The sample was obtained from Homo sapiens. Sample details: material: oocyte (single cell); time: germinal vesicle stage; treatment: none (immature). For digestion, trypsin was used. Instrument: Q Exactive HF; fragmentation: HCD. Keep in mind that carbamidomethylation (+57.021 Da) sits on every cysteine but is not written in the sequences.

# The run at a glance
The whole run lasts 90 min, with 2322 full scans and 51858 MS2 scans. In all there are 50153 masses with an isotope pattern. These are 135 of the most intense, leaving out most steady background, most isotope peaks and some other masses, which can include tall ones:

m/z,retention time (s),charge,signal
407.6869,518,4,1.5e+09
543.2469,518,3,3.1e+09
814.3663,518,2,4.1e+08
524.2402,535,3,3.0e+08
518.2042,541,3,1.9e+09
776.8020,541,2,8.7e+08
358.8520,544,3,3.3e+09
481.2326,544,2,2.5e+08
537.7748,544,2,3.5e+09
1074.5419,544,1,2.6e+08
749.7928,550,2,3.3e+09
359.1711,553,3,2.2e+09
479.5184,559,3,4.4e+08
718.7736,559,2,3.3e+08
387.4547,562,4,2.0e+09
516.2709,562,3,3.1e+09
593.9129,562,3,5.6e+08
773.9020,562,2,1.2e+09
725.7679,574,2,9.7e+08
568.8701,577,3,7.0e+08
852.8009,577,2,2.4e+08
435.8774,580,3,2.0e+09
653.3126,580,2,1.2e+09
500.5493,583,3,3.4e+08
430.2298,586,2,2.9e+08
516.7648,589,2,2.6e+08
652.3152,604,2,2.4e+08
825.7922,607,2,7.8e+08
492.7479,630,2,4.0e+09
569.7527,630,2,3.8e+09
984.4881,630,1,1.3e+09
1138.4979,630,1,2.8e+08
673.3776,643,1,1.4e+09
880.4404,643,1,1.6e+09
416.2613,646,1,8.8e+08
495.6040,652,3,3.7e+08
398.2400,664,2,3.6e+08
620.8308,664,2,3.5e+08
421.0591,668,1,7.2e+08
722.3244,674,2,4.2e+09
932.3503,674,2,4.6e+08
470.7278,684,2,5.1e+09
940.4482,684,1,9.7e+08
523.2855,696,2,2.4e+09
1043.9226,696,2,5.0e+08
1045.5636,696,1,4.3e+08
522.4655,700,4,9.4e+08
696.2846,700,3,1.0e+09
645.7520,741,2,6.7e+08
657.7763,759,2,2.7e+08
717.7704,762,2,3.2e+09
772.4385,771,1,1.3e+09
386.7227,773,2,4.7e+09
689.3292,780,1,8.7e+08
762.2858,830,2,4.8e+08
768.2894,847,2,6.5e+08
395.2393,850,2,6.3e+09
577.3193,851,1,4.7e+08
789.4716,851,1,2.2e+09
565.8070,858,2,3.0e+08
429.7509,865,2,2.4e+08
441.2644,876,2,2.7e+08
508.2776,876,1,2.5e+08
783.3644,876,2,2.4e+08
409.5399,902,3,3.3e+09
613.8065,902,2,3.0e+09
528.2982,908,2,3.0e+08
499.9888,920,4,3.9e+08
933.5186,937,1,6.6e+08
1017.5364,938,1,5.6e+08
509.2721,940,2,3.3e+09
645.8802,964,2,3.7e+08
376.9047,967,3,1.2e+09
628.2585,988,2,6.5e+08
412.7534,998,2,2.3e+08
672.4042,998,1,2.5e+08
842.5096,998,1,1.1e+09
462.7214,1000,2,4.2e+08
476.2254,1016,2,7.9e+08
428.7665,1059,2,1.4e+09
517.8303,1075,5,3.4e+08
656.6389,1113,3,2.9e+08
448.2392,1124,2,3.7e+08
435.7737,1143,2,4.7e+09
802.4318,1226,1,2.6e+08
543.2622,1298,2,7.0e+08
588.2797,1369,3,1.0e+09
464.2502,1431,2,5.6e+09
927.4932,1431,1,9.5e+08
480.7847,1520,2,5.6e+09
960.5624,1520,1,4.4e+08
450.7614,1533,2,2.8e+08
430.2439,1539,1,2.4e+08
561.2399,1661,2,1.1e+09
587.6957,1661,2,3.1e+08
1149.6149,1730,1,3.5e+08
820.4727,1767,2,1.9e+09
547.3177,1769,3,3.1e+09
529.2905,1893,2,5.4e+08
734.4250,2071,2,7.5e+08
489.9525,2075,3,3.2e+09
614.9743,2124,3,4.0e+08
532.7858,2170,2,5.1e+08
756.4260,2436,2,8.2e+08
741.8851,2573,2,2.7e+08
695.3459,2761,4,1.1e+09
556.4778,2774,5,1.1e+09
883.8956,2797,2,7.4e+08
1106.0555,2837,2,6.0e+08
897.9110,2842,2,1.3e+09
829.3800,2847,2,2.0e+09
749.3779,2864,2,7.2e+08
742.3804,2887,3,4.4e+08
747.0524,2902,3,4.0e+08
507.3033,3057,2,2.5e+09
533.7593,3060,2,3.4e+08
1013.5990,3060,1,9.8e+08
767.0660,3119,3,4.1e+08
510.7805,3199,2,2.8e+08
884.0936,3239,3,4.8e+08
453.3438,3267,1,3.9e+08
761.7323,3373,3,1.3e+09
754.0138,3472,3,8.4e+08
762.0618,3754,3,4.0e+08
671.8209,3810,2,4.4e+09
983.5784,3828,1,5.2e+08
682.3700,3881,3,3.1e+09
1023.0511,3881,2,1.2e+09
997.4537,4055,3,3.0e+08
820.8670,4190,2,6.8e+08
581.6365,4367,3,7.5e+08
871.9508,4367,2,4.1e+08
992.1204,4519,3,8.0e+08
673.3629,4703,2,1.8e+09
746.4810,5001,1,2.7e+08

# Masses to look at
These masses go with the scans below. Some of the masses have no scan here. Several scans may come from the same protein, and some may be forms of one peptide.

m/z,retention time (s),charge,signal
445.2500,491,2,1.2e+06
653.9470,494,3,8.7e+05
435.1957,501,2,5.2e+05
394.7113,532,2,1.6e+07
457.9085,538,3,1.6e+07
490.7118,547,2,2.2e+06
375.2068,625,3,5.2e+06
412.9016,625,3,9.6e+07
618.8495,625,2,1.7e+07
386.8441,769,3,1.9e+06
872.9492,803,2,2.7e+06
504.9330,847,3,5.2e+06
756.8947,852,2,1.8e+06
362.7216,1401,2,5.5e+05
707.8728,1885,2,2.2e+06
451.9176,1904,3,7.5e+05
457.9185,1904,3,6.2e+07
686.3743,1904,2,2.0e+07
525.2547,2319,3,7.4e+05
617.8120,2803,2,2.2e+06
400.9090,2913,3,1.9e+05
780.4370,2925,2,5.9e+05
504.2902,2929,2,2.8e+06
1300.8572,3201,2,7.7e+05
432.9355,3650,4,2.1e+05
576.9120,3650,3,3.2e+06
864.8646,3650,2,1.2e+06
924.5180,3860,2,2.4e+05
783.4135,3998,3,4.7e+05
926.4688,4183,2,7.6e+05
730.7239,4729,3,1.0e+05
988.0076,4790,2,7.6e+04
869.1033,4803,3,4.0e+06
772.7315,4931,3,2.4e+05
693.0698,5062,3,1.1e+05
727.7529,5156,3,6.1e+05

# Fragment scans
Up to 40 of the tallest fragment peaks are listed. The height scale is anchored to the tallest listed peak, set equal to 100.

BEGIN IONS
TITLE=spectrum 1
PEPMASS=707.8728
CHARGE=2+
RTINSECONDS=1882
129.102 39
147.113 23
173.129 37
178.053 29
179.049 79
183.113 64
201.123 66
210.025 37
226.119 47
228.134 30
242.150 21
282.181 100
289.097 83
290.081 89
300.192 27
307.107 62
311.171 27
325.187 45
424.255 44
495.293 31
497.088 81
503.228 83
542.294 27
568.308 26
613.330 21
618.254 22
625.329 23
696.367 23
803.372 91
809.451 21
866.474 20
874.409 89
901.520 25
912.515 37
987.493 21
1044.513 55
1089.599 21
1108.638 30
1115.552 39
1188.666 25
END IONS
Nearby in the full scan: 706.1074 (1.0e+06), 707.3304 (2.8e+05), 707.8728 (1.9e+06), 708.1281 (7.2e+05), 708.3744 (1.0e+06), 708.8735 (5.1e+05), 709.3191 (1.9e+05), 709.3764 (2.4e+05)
Suggested sequence: VTVAGLAGKDPVQC
Reliability: confident
Matched peaks:
a2: 173.129
y1: 179.049
b2-H2O: 183.113
b2: 201.123
VQ internal: 228.134
AGL internal: 242.150
b3-H2O: 282.181
y2-H2O: 289.097
y2-NH3: 290.081
b3: 300.192
y2: 307.107
PVQ internal: 325.187
y4: 503.228
y5: 618.254
y7: 803.372
y8: 874.409
b10: 912.515
y9: 987.493
y10: 1044.513
b12: 1108.638
y11: 1115.552

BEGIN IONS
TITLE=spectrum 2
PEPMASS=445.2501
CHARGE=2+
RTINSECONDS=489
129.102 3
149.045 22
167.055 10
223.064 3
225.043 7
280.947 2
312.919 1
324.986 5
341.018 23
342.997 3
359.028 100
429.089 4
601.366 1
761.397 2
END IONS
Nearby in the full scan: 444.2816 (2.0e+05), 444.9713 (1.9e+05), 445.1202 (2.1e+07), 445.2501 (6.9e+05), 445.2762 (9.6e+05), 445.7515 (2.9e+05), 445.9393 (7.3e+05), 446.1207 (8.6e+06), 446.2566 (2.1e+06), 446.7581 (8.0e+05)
Suggested sequence: KCLEIAR
Reliability: probable
Matched peaks:
y5: 601.366
y6: 761.397

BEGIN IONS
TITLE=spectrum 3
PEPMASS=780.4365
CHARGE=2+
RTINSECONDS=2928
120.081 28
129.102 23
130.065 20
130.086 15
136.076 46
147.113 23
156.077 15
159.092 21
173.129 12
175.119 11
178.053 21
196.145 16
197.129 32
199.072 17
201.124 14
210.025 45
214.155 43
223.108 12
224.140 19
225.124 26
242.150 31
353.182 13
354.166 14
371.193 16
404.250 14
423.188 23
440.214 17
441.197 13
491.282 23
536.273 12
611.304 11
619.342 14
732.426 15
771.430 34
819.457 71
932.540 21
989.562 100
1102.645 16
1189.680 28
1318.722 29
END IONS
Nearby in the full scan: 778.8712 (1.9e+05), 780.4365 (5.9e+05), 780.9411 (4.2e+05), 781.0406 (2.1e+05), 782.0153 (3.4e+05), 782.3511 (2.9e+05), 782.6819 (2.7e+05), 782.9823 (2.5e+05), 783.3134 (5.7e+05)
Suggested sequence: QLESLGISLQSSGIK
Reliability: confident
Matched peaks:
y1-H2O: 129.102
y1-NH3: 130.086
y1: 147.113
SL-CO internal: 173.129
SL internal: 201.124
a2: 214.155
b2-H2O: 224.140
b2-NH3: 225.124
b2: 242.150
b3-H2O: 353.182
b3-NH3: 354.166
b3: 371.193
y4: 404.250
b4-H2O: 440.214
b4-NH3: 441.197
y5: 491.282
b6-NH3: 611.304
y6: 619.342
y7: 732.426
parent-H2O^2: 771.430
y8: 819.457
y9: 932.540
y10: 989.562
y11: 1102.645
y12: 1189.680
y13: 1318.722

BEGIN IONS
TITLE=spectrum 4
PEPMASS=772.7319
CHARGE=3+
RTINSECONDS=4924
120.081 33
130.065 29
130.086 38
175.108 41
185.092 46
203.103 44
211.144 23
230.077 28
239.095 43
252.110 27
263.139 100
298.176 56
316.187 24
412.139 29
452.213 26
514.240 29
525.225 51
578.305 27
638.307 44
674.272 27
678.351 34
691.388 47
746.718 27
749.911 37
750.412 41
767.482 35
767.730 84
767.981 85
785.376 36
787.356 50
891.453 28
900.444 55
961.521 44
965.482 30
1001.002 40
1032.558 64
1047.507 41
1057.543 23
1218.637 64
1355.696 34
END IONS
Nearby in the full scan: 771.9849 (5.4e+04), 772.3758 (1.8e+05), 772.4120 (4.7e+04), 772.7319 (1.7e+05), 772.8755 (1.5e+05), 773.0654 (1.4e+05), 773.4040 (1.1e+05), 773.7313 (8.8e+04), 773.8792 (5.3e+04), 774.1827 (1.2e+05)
Suggested sequence: TTLAMQAMLHWANGVLFQQR
Reliability: probable
Matched peaks:
imm F: 120.081
a2: 175.108
b2-H2O: 185.092
b2: 203.103
b3-H2O: 298.176
b3: 316.187
y4: 578.305
y11^2: 678.351
y5: 691.388
y15-NH3^2: 891.453
y8: 961.521
y16^2: 965.482
y17^2: 1001.002
y9: 1032.558
y18^2: 1057.543
y10: 1218.637
y11: 1355.696

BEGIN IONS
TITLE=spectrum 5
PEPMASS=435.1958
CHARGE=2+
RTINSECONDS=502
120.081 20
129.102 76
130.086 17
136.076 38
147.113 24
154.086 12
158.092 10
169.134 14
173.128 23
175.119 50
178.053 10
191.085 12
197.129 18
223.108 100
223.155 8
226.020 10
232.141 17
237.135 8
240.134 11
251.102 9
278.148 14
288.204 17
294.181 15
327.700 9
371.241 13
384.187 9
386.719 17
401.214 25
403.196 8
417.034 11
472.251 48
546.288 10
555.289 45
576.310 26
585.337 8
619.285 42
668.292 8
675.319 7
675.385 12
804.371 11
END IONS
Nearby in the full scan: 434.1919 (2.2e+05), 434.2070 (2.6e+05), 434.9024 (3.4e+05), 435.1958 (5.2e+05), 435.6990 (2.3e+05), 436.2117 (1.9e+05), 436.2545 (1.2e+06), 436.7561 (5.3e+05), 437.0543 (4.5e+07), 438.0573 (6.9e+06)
Suggested sequence: SYM[+15.9949]APER
Reliability: probable
Matched peaks:
imm Y: 136.076
y1-NH3: 158.092
y1: 175.119
a2: 223.108
b2: 251.102
y3-NH3: 384.187
y3: 401.214
parent-CH4SO^2: 403.196
y4: 472.251
y5-CH4SO: 555.289
y5: 619.285

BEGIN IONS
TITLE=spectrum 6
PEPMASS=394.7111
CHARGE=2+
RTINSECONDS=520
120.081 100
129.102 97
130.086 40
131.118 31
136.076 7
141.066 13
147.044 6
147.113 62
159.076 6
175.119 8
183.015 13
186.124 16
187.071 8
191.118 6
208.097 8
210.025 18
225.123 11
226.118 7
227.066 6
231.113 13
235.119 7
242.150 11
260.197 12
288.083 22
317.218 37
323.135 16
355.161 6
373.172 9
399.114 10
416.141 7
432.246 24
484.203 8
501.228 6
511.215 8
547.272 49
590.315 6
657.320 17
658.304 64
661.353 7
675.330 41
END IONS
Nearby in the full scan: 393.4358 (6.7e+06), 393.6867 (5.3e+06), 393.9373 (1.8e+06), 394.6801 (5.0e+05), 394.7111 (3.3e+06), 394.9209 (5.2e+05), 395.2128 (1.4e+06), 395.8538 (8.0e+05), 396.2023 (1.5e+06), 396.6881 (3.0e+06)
Suggested sequence: LQDDGIK
Reliability: confident
Matched peaks:
y1-H2O: 129.102
y1-NH3: 130.086
y1: 147.113
b2-NH3: 225.123
b2: 242.150
y2: 260.197
DDG internal: 288.083
y3: 317.218
QDDG internal: 416.141
y4: 432.246
b5-H2O: 511.215
y5: 547.272
y6-H2O: 657.320
y6-NH3: 658.304
y6: 675.330

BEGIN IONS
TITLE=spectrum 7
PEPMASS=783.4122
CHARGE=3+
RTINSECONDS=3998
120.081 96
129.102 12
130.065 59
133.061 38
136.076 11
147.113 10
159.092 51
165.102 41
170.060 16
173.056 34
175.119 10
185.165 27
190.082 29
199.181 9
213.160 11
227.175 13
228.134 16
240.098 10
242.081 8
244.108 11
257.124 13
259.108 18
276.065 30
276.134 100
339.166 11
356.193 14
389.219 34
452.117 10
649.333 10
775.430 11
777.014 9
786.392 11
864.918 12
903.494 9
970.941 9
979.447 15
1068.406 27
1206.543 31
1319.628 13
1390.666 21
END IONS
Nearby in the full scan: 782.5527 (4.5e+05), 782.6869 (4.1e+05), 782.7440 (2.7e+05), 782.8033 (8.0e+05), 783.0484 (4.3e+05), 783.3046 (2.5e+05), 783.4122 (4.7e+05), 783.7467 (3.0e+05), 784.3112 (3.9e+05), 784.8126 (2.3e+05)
Suggested sequence: unassigned

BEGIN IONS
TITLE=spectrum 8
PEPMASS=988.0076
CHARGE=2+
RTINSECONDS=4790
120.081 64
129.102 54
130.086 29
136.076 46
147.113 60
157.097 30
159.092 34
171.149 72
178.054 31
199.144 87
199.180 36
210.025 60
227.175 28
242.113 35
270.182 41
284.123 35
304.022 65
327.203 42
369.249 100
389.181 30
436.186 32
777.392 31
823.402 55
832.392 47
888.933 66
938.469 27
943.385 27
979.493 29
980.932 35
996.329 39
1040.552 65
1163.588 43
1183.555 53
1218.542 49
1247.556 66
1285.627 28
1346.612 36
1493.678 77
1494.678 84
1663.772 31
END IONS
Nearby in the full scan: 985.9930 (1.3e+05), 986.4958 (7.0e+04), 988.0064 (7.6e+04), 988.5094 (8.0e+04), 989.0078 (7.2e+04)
Suggested sequence: VVLGIFQTMNLTSLCEK with a sodium ion in place of a proton (+21.982 Da); the site is not settled
Reliability: probable
Matched peaks:
imm F: 120.081
y1-H2O: 129.102
y1-NH3: 130.086
y1: 147.113
a2: 171.149
b2: 199.144
VLG internal: 270.182
b4: 369.249
y14^2: 832.392
y15^2: 888.933
y16^2: 938.469
parent-NH3^2: 979.493
y10: 1218.542
y11: 1346.612
y12: 1493.678
y12 iso1: 1494.678
y14: 1663.772

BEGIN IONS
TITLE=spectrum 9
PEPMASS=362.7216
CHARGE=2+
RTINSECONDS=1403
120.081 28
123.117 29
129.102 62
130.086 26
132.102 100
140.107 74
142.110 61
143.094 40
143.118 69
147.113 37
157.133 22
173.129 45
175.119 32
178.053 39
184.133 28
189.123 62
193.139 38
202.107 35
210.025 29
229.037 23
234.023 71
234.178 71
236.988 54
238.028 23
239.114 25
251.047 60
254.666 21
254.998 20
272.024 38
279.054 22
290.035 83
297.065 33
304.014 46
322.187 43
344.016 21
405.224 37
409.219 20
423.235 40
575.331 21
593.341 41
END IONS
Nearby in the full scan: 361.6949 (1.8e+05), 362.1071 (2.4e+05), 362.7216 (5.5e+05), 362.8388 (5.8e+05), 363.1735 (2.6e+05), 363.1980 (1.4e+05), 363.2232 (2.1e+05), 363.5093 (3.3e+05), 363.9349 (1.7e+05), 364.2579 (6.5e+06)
Suggested sequence: ALHTLGL
Reliability: probable
Matched peaks:
y1: 132.102
a2: 157.133
y2: 189.123
b3: 322.187
b4-H2O: 405.224
HTLG internal: 409.219
b4: 423.235
b6-H2O: 575.331
b6: 593.341

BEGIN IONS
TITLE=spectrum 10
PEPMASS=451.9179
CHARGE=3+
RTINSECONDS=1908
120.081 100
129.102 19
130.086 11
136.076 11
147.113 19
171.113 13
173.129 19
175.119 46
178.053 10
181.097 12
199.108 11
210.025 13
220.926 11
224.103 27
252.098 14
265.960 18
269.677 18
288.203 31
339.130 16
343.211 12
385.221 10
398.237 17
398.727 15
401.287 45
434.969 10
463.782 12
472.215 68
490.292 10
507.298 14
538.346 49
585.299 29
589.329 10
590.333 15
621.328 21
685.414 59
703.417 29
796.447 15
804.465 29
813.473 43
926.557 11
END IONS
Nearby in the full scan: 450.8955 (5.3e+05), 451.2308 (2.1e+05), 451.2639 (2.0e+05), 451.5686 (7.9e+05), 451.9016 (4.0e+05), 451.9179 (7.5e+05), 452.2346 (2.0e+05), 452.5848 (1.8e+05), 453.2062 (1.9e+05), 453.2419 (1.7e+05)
Suggested sequence: AE[-18.0106]SASLQFHILR
Reliability: possible
Not ruled out: AES[-18.0106]ASLQFHILR, possible
Same sequence; the site is what is uncertain.
Matched peaks under the best match:
imm F: 120.081
y1: 175.119
b3-H2O: 252.098
y4^2: 269.677
y2: 288.203
y5^2: 343.211
y6-NH3^2: 398.727
y3: 401.287
y7^2: 463.782
y8^2: 507.298
y4: 538.346
y5: 685.414
y6-NH3: 796.447
y6: 813.473
y7: 926.557

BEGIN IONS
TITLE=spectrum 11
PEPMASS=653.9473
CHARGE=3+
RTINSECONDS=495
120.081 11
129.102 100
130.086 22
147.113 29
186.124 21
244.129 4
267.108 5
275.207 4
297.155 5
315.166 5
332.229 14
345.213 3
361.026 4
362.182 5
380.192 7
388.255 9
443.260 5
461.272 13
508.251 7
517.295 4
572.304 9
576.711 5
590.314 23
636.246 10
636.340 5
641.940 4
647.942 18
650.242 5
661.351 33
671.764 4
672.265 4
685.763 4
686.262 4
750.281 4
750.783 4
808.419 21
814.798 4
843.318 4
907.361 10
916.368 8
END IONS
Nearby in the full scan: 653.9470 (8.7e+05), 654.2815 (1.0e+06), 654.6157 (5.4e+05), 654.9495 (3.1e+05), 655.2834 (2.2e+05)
Suggested sequence: DSEAQRLPDSFKDSPSK and an iron(III) ion in place of three protons (+52.911 Da), position not fixed by the fragments
Reliability: unlikely
Matched peaks:
imm F: 120.081
y1-H2O: 129.102
y1-NH3: 130.086
y1: 147.113
b10^2: 576.711
parent-H2O^3: 647.942
b11^2: 650.242
y6: 661.351
y7: 808.419
b16^2: 907.361

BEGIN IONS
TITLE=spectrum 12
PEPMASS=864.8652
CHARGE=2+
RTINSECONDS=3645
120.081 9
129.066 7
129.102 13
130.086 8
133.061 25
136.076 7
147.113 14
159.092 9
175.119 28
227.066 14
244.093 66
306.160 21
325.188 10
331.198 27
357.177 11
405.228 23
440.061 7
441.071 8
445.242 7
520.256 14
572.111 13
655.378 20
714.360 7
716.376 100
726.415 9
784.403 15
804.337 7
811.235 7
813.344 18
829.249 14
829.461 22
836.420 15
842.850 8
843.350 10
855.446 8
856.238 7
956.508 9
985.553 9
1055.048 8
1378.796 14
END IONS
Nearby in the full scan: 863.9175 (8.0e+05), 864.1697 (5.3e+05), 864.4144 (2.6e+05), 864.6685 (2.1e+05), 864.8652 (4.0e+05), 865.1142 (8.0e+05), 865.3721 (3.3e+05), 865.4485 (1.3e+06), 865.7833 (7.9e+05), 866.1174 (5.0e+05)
Suggested sequence: GAEEMETVIPVDVMR with an iron(III) ion in place of three protons (+52.911 Da) (unlocalised)
Reliability: probable
Matched peaks:
b2: 129.066
y1: 175.119
y2: 306.160
y3: 405.228
b4: 440.061
y4: 520.256
y6: 716.376
y7: 829.461

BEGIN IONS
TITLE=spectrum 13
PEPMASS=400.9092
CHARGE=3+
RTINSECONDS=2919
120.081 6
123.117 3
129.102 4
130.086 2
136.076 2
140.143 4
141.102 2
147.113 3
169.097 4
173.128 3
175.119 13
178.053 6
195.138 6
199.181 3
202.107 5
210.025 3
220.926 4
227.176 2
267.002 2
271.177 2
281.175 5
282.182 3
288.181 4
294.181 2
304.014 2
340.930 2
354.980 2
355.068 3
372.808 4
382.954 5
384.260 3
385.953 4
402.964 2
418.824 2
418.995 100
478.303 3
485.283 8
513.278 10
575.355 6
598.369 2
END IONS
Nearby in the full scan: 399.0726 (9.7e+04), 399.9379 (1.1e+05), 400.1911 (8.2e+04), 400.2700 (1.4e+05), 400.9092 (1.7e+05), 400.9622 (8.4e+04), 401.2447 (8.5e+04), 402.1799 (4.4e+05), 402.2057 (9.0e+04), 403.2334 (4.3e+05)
Suggested sequence: DRAGLLPALFK
Reliability: probable
Matched peaks:
imm F: 120.081
y1-H2O: 129.102
y1-NH3: 130.086
y1: 147.113
y5^2: 288.181
y2: 294.181
y4: 478.303
a5: 485.283
b5: 513.278
y5: 575.355

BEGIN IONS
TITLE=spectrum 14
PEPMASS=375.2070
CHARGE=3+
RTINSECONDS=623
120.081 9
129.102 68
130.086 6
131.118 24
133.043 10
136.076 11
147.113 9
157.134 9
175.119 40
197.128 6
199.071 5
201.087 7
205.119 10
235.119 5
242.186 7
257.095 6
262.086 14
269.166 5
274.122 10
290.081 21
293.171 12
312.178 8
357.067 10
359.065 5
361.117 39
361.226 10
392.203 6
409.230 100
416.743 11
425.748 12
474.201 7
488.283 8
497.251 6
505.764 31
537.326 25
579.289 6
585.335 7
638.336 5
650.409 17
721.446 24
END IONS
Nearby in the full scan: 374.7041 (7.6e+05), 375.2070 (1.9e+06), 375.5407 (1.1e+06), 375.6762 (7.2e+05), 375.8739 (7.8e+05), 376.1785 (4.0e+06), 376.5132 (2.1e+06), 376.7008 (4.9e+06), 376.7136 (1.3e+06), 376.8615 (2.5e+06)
Suggested sequence: LCEALKPHR
Reliability: confident
Matched peaks:
imm C(cam): 133.043
y1: 175.119
EA internal: 201.087
y3^2: 205.119
PH internal: 235.119
LK internal: 242.186
CE-CO internal: 262.086
y4^2: 269.166
b2: 274.122
CE internal: 290.081
y2: 312.178
CEA internal: 361.117
y6^2: 361.226
y3-NH3: 392.203
y3: 409.230
y7-H2O^2: 416.743
y7^2: 425.748
b4: 474.201
y8-NH3^2: 497.251
y8^2: 505.764
y4: 537.326
y5: 650.409
y6: 721.446

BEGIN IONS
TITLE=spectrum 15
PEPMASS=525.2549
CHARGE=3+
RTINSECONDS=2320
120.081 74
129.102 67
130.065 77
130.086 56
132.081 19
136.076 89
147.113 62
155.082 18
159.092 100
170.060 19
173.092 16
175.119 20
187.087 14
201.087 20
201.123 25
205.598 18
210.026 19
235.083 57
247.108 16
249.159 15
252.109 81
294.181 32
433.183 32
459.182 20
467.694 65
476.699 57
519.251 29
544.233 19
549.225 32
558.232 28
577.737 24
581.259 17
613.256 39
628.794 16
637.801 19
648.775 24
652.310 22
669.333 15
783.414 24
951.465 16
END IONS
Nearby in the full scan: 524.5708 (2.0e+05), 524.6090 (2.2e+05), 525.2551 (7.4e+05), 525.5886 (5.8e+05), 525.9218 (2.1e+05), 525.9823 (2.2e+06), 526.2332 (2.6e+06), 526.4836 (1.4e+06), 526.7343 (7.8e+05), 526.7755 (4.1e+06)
Suggested sequence: EAVLYVDSQEAALK and a potassium ion in place of a proton (+37.956 Da), position not fixed by the fragments
Reliability: unlikely
Matched peaks:
y1-H2O: 129.102
y1-NH3: 130.086
imm Y: 136.076
y1: 147.113
a2: 173.092
b2: 201.087
parent-H2O^3: 519.251
y10^2: 581.259
y11-H2O^2: 628.794
y11^2: 637.801

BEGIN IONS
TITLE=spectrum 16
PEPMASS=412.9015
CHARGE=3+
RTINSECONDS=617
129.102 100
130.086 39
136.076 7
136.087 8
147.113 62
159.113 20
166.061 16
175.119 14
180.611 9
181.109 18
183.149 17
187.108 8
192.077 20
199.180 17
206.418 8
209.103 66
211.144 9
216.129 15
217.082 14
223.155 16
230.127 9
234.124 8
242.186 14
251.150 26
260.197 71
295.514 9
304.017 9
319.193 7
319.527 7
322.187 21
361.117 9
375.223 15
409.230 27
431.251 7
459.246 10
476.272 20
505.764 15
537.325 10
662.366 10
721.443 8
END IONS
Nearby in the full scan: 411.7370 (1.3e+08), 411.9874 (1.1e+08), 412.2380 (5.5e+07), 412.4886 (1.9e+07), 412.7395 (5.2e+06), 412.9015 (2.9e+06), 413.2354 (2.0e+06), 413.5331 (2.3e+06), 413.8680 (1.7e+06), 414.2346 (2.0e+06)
Against scan 14, the neutral mass is about 113.08 Da heavier. The two peak together, so the shorter may have broken off the longer in the ion source. Recurring here: scan 14's y1, y3, y4, y6 and y8^2.
Suggested sequence: LLCEALKPHR
Reliability: probable
Matched peaks:
y1: 175.119
a2: 199.180
y3: 409.230
y8^2: 505.764
y4: 537.325
y6: 721.443

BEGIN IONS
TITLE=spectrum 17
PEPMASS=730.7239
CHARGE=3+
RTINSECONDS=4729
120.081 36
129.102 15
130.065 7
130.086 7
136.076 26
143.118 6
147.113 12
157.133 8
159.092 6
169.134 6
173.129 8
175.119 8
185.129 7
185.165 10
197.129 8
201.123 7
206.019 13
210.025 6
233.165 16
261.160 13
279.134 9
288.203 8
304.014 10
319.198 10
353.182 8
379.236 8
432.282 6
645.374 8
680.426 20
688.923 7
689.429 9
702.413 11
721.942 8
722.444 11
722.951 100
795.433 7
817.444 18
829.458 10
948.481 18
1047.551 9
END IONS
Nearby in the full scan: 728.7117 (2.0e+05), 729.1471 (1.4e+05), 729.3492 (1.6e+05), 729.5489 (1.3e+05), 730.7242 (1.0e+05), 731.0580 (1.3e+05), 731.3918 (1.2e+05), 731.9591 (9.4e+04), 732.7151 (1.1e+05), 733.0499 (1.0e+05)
Suggested sequence: LFEPSNGTLLAVMDGNVITAK
Reliability: probable
Matched peaks:
imm F: 120.081
y1-H2O: 129.102
y1-NH3: 130.086
y1: 147.113
y2-NH3: 201.123
a2: 233.165
b2: 261.160
y3: 319.198
y4: 432.282
y7: 702.413
y8: 817.444
y9: 948.481
y10: 1047.551

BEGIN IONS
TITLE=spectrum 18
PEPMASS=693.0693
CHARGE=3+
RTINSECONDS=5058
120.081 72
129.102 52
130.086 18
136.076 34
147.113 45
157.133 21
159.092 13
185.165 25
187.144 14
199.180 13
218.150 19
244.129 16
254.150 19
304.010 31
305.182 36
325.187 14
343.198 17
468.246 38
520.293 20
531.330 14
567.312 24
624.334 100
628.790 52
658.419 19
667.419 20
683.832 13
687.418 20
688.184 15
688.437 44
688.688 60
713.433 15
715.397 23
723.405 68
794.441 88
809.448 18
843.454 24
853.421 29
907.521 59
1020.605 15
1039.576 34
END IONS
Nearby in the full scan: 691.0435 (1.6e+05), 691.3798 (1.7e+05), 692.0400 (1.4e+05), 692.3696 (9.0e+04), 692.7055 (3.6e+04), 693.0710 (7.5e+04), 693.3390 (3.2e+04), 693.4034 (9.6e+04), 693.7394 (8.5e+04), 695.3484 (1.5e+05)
Suggested sequence: DKVTATVAGLTLLAVGVYSAK
Reliability: confident
Matched peaks:
y1-H2O: 129.102
y1-NH3: 130.086
imm Y: 136.076
y1: 147.113
y2: 218.150
b2: 244.129
y3: 305.182
b3-H2O: 325.187
b3: 343.198
y4: 468.246
b11-H2O^2: 520.293
y5: 567.312
y6: 624.334
b7: 715.397
y7: 723.405
y8: 794.441
b9: 843.454
y9: 907.521
y10: 1020.605
b11-H2O: 1039.576

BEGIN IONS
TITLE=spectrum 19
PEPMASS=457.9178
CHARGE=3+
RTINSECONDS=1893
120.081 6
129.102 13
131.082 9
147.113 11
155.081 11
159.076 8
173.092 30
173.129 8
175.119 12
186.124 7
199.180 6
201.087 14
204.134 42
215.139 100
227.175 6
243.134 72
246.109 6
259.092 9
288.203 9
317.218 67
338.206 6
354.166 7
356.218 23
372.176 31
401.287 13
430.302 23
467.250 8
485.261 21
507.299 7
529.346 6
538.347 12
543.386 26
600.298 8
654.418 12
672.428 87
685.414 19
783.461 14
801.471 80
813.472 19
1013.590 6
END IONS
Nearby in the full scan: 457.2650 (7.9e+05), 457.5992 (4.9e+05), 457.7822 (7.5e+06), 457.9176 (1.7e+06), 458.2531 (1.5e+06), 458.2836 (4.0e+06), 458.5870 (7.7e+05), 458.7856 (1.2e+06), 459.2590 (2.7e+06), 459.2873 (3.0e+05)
Suggested sequence: AESASLQFHILR
Reliability: confident
Matched peaks:
imm F: 120.081
a2: 173.092
y1: 175.119
b2: 201.087
y2: 288.203
y3: 401.287
y8^2: 507.299
y4: 538.347
y5: 685.414
y6: 813.472
y8: 1013.590
Another precursor seems to contribute: IEELILGK (2+, m/z 457.78): y1 147.113, y2 204.134, b2 243.134, y3 317.218, b3 372.176, y4 430.302, b4 485.261, y5 543.386, y6 672.428, y7 801.471

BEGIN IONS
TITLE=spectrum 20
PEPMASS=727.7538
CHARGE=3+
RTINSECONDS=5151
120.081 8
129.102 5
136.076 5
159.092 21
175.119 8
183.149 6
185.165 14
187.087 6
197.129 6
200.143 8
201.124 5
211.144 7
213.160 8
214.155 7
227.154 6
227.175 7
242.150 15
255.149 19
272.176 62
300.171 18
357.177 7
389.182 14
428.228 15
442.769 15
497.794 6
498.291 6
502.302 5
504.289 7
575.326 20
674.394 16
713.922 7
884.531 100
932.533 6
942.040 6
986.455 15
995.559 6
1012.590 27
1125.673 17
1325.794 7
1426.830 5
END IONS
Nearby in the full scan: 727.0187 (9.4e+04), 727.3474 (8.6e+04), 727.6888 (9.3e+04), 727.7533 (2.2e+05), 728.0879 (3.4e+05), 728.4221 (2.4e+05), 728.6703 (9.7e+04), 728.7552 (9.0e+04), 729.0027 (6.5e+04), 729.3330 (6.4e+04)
Suggested sequence: WIQIDVTSLLQPLVASNKR
Reliability: confident
Matched peaks:
imm W: 159.092
y1: 175.119
PL-CO internal: 183.149
LV-CO internal: 185.165
VT internal: 201.124
PL internal: 211.144
LV internal: 213.160
IQ-CO internal: 214.155
LL internal: 227.175
IQ internal: 242.150
a2: 272.176
b2: 300.171
QID internal: 357.177
b3: 428.228
y8^2: 442.769
y9-H2O^2: 497.794
y9-H2O^2 iso1: 498.291
y4: 504.289
y5: 575.326
y6: 674.394
y13^2: 713.922
y8: 884.531
y17-H2O^2: 932.533
y9-NH3: 995.559
y9: 1012.590
y10: 1125.673
y12: 1325.794
y13: 1426.830

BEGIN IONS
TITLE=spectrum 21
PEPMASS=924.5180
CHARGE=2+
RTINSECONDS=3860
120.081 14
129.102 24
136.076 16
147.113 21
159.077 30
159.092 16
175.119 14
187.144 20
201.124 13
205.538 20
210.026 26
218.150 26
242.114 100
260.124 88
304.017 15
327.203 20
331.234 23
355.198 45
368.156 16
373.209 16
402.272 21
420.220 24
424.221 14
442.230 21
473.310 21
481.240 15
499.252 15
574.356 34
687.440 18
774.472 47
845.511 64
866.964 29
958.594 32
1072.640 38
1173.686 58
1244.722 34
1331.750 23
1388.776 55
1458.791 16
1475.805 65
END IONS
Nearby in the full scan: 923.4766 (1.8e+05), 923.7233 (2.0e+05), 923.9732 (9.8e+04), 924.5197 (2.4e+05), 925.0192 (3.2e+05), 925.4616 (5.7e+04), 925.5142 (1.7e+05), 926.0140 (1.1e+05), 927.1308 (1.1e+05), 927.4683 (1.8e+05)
Suggested sequence: SATLSGSATNLASLTAALAK
Reliability: probable
Matched peaks:
y1-H2O: 129.102
y1: 147.113
b2: 159.077
y2-NH3: 201.124
y2: 218.150
b3-H2O: 242.114
b3: 260.124
AALA internal: 327.203
y3: 331.234
b4-H2O: 355.198
b4: 373.209
y4: 402.272
b5-H2O: 442.230
y5: 473.310
b6-H2O: 499.252
y6: 574.356
y7: 687.440
y8: 774.472
y9: 845.511
y10: 958.594
y11: 1072.640
y12: 1173.686
y13: 1244.722
y14: 1331.750
y15: 1388.776
y16-NH3: 1458.791
y16: 1475.805

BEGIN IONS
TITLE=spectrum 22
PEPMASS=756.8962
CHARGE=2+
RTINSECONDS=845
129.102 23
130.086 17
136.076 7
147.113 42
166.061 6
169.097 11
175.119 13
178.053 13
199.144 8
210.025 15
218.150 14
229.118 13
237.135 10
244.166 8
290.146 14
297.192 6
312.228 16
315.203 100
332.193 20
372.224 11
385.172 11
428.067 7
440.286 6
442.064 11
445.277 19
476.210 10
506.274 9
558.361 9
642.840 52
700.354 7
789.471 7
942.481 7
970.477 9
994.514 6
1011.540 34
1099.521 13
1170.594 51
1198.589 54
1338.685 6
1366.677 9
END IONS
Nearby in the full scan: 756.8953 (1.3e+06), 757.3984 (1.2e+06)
Suggested sequence: LDSSVPRPSCVPAK
Reliability: confident
Matched peaks:
y1-H2O: 129.102
y1-NH3: 130.086
y1: 147.113
PA internal: 169.097
y2: 218.150
b2: 229.118
y3-H2O: 297.192
y3: 315.203
b4-H2O: 385.172
y9^2: 506.274
y12^2: 642.840
y13^2: 700.354
y9-NH3: 994.514
y9: 1011.540
b10: 1099.521
a11: 1170.594
b11: 1198.589
a13: 1338.685
b13: 1366.677

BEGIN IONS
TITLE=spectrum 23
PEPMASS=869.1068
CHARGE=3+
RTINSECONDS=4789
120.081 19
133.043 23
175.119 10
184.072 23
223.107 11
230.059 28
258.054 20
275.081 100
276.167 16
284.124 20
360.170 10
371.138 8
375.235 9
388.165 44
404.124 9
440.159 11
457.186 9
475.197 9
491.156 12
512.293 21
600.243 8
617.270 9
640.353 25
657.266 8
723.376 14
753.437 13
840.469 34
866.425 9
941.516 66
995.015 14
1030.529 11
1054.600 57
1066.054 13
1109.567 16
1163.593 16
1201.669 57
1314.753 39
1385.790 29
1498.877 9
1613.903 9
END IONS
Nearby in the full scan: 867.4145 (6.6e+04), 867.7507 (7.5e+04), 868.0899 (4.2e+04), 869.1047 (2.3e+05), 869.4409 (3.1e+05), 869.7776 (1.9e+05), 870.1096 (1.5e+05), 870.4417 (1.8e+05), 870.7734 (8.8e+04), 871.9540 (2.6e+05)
Suggested sequence: CNLSAASCQDLALFLTSIQHVTR
Reliability: probable
Matched peaks:
imm F: 120.081
a1: 133.043
y1: 175.119
b2-NH3: 258.054
b2: 275.081
y2: 276.167
a3: 360.170
b3-NH3: 371.138
y3: 375.235
b3: 388.165
CQD internal: 404.124
b4-H2O: 457.186
b4: 475.197
SCQD internal: 491.156
y4: 512.293
b6-NH3: 600.243
b6: 617.270
y5: 640.353
y6: 753.437
y7: 840.469
y8: 941.516
y17^2: 995.015
y18^2: 1030.529
y9: 1054.600
y19^2: 1066.054
y20^2: 1109.567
y10: 1201.669
y11: 1314.753
y12: 1385.790
y13: 1498.877
y14: 1613.903

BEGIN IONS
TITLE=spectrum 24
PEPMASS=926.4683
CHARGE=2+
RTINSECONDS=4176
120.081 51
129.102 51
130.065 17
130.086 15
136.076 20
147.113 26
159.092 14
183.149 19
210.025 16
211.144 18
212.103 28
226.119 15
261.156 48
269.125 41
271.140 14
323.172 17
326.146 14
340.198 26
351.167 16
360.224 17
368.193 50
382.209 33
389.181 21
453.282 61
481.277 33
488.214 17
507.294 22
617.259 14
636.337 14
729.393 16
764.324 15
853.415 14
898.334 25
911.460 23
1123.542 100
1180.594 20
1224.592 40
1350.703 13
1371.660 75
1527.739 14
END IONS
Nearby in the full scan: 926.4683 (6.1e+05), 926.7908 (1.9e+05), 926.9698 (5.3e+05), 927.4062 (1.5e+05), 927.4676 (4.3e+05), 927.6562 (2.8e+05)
Suggested sequence: LPNGVFTPDFQEFVNK
Reliability: confident
Matched peaks:
imm F: 120.081
y1-H2O: 129.102
y1-NH3: 130.086
y1: 147.113
a2: 183.149
b2: 211.144
PN internal: 212.103
y2: 261.156
PNG internal: 269.125
NGV internal: 271.140
y3: 360.224
PNGV internal: 368.193
b4: 382.209
a5: 453.282
b5: 481.277
PDFQ internal: 488.214
y4: 507.294
PDFQE internal: 617.259
y5: 636.337
b7: 729.393
PDFQEF internal: 764.324
y7: 911.460
y9: 1123.542
y10: 1224.592
y11: 1371.660
y13: 1527.739

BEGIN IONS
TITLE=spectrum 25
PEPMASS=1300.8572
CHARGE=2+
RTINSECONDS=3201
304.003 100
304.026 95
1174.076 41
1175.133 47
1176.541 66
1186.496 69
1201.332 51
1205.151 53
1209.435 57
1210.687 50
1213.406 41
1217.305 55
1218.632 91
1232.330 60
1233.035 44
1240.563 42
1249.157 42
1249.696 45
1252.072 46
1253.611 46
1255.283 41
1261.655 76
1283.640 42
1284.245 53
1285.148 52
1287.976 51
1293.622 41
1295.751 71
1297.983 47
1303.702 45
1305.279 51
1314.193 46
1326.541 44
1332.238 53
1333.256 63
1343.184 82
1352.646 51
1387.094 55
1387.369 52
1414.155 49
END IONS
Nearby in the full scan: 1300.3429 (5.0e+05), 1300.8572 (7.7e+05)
Suggested sequence: unidentified

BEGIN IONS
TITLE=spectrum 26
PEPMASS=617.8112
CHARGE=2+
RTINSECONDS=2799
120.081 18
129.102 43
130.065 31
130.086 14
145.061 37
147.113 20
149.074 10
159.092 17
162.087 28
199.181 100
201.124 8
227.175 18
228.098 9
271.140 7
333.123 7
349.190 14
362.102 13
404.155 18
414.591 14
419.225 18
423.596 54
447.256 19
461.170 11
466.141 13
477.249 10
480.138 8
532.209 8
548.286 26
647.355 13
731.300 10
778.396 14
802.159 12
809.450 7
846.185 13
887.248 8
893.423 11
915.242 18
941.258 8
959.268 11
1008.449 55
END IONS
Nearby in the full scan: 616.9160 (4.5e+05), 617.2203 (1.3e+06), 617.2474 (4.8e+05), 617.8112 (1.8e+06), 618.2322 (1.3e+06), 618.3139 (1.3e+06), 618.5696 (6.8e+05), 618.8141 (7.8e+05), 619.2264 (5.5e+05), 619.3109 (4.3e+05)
Suggested sequence: LIDDMVAQAMK
Reliability: confident
Matched peaks:
y1-H2O: 129.102
y1-NH3: 130.086
y1: 147.113
a2: 199.181
b2: 227.175
AQA internal: 271.140
y3: 349.190
DDM internal: 362.102
DDMV internal: 461.170
y4: 477.249
y5: 548.286
y6: 647.355
y7: 778.396
y8: 893.423
y9: 1008.449

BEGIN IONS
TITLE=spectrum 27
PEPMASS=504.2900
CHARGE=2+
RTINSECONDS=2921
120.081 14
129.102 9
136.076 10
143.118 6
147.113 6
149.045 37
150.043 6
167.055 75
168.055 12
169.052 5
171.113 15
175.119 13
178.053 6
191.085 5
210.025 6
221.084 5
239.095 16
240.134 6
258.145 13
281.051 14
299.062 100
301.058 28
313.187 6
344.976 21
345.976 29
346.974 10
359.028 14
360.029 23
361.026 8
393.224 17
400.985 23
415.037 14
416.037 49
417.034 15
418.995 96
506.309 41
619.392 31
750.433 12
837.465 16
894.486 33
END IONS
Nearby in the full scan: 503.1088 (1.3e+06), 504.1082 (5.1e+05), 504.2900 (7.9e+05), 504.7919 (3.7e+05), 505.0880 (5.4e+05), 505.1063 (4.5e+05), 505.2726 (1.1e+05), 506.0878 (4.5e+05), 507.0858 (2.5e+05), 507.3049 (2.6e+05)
Suggested sequence: LGSMILAFR
Reliability: confident
Matched peaks:
imm F: 120.081
a2: 143.118
b2: 171.113
y1: 175.119
b3-H2O: 240.134
b3: 258.145
y3: 393.224
y4: 506.309
y5: 619.392
y6: 750.433
y7: 837.465
y8: 894.486

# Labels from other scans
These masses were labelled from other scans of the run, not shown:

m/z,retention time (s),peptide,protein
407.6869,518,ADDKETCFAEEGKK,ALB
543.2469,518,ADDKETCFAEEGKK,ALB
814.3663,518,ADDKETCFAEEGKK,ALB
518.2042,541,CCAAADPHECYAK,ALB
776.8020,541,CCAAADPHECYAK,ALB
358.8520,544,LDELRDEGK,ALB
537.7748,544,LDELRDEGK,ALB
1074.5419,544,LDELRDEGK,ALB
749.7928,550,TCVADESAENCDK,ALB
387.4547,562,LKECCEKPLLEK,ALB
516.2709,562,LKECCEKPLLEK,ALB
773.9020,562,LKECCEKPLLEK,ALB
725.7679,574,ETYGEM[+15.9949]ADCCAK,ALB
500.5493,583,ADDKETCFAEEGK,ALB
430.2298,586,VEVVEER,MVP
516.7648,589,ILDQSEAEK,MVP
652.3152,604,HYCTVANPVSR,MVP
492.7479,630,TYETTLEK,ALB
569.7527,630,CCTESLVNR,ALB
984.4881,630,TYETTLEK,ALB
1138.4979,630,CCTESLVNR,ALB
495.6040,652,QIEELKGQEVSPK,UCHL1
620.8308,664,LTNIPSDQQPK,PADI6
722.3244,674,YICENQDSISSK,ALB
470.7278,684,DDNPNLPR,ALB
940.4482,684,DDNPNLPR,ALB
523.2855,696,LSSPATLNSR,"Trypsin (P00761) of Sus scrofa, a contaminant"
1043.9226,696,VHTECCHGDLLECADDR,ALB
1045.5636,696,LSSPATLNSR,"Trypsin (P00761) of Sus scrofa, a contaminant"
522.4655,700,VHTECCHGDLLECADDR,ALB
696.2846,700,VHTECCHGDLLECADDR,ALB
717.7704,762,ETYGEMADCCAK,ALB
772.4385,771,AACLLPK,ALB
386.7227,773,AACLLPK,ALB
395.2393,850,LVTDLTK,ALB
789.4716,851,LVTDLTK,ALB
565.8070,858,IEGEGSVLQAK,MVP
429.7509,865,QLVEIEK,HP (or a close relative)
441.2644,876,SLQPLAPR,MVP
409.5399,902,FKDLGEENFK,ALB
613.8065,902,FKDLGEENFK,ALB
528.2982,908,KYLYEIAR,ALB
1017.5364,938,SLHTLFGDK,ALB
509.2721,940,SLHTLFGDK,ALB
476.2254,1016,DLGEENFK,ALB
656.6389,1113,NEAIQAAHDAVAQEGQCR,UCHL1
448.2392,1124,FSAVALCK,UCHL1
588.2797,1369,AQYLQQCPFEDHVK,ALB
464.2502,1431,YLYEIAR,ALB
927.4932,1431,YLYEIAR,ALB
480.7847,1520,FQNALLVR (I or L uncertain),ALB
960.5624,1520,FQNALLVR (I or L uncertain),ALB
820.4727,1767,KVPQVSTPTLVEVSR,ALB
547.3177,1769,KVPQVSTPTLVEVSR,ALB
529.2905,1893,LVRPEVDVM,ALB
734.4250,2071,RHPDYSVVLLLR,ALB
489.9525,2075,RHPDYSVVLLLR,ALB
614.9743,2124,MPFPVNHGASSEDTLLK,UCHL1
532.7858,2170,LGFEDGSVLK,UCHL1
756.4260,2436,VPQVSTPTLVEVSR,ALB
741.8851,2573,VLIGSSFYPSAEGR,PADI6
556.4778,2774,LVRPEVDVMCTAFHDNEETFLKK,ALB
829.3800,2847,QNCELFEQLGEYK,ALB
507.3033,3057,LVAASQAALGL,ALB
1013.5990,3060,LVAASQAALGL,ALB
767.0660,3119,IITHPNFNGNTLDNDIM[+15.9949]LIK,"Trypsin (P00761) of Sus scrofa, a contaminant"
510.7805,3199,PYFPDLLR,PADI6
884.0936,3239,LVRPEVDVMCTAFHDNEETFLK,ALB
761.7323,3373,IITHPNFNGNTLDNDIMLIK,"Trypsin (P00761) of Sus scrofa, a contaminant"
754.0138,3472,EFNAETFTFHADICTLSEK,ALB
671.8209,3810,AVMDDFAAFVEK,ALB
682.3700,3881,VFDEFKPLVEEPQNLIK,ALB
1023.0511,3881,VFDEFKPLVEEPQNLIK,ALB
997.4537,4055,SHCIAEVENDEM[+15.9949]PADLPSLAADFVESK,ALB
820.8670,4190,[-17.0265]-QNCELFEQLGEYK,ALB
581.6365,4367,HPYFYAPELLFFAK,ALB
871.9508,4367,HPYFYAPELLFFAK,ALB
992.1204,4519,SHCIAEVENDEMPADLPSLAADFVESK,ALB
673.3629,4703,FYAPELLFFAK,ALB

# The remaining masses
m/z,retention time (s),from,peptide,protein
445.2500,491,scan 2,KCLEIAR,ATAD3C
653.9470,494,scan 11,DSEAQRLPDSFKDSPSK + an iron(III) ion in place of three protons (+52.911 Da) (site open) (only a guess),"STOM, if the peptide is right"
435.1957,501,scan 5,SYM[+15.9949]APER,MAP2K2
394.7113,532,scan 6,LQDDGIK,NLRP13
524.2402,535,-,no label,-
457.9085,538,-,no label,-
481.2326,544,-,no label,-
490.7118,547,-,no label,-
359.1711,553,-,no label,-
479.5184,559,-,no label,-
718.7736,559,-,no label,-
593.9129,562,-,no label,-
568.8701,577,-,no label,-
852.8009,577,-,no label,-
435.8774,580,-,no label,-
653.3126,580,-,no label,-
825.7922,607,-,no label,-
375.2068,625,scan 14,LCEALKPHR,NLRP13
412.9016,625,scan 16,LLCEALKPHR,NLRP13
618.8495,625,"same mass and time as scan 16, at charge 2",LLCEALKPHR,NLRP13
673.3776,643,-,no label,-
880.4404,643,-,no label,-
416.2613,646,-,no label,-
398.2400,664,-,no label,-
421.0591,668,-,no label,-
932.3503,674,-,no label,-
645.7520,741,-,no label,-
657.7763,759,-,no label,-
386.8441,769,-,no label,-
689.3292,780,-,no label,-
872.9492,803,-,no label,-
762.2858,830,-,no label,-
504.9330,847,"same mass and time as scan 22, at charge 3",LDSSVPRPSCVPAK,GDF9
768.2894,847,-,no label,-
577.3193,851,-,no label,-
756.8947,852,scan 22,LDSSVPRPSCVPAK,GDF9
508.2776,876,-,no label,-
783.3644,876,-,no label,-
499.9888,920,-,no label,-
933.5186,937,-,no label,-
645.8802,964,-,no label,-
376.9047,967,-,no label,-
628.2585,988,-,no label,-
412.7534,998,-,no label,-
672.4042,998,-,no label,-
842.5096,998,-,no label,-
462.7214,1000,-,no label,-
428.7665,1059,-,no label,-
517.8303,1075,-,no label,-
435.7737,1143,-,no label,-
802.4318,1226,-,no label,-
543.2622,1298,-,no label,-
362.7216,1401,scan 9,ALHTLGL,NLRP13
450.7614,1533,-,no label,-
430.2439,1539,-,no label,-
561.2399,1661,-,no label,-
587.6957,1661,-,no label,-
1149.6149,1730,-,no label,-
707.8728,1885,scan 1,VTVAGLAGKDPVQC,PARK7
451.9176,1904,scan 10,AE[-18.0106]SASLQFHILR (site uncertain),NLRP13
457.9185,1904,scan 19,AESASLQFHILR,NLRP13
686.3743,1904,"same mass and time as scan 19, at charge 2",AESASLQFHILR,NLRP13
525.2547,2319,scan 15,"EAVLYVDSQEAALK, carrying a potassium ion in place of a proton (+37.956 Da) at an undetermined site (only a guess)","CRYM, if the peptide is right"
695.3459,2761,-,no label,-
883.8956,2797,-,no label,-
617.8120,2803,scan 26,LIDDMVAQAMK,IDH1
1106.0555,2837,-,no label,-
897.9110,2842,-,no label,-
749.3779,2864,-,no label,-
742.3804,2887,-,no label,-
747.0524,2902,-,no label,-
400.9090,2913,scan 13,DRAGLLPALFK,GDF9
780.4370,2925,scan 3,QLESLGISLQSSGIK,KIF13B
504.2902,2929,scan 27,LGSMILAFR,GDAP1
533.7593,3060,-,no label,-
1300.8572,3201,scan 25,no label,-
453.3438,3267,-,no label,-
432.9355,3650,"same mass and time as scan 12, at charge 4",GAEEMETVIPVDVMR with an iron(III) ion in place of three protons (+52.911 Da) (unlocalised),PARK7
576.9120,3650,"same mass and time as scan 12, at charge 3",GAEEMETVIPVDVMR with an iron(III) ion in place of three protons (+52.911 Da) (unlocalised),PARK7
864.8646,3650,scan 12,GAEEMETVIPVDVMR with an iron(III) ion in place of three protons (+52.911 Da); the site is not settled,PARK7
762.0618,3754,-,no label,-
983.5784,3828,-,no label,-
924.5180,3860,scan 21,SATLSGSATNLASLTAALAK,KIF13B
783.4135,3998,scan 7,no label,-
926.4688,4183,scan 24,LPNGVFTPDFQEFVNK,MAP2K2
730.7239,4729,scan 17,LFEPSNGTLLAVMDGNVITAK,CRYM
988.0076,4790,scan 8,VVLGIFQTMNLTSLCEK with a sodium ion in place of a proton (+21.982 Da) (unlocalised),NLRP13
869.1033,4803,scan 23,CNLSAASCQDLALFLTSIQHVTR,NLRP13
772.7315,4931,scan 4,TTLAMQAMLHWANGVLFQQR,NLRP13
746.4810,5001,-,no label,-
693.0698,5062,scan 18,DKVTATVAGLTLLAVGVYSAK,ATAD3C (or a close relative)
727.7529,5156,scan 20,WIQIDVTSLLQPLVASNKR,GDF9

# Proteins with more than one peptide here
- Scans 1 and 12: 2 peptides of Parkinson disease protein 7 (PARK7, Q99497). These scans cover residues 13-27 and 33-46 of its 189 residues.
- Scans 2 and 18: 2 peptides of ATPase family AAA domain-containing protein 3C (ATAD3C, Q5T2N8). These scans cover residues 69-89 and 339-345 of its 411 residues. 1 of the peptides could also come from a close relative.
- Scans 3 and 21: 2 peptides of Kinesin-like protein KIF13B (KIF13B, Q9NQT8). These scans cover residues 428-442 and 1791-1810 of its 1826 residues.
- Scans 4, 6, 8, 9, 10, 14, 16, 19 and 23: 8 peptides of NACHT, LRR and PYD domains-containing protein 13 (NLRP13, Q86W25). These scans cover residues 84-100, 242-261, 626-637, 820-842, 850-856 and 971-987 of its 1043 residues.
- Scans 5 and 24: 2 peptides of Dual specificity mitogen-activated protein kinase kinase 2 (MAP2K2, P36507). These scans cover residues 232-238 and 333-348 of its 400 residues.
- Scans 13, 20 and 22: 3 peptides of Growth/differentiation factor 9 (GDF9, O60383). These scans cover residues 57-67, 211-229 and 410-423 of its 454 residues.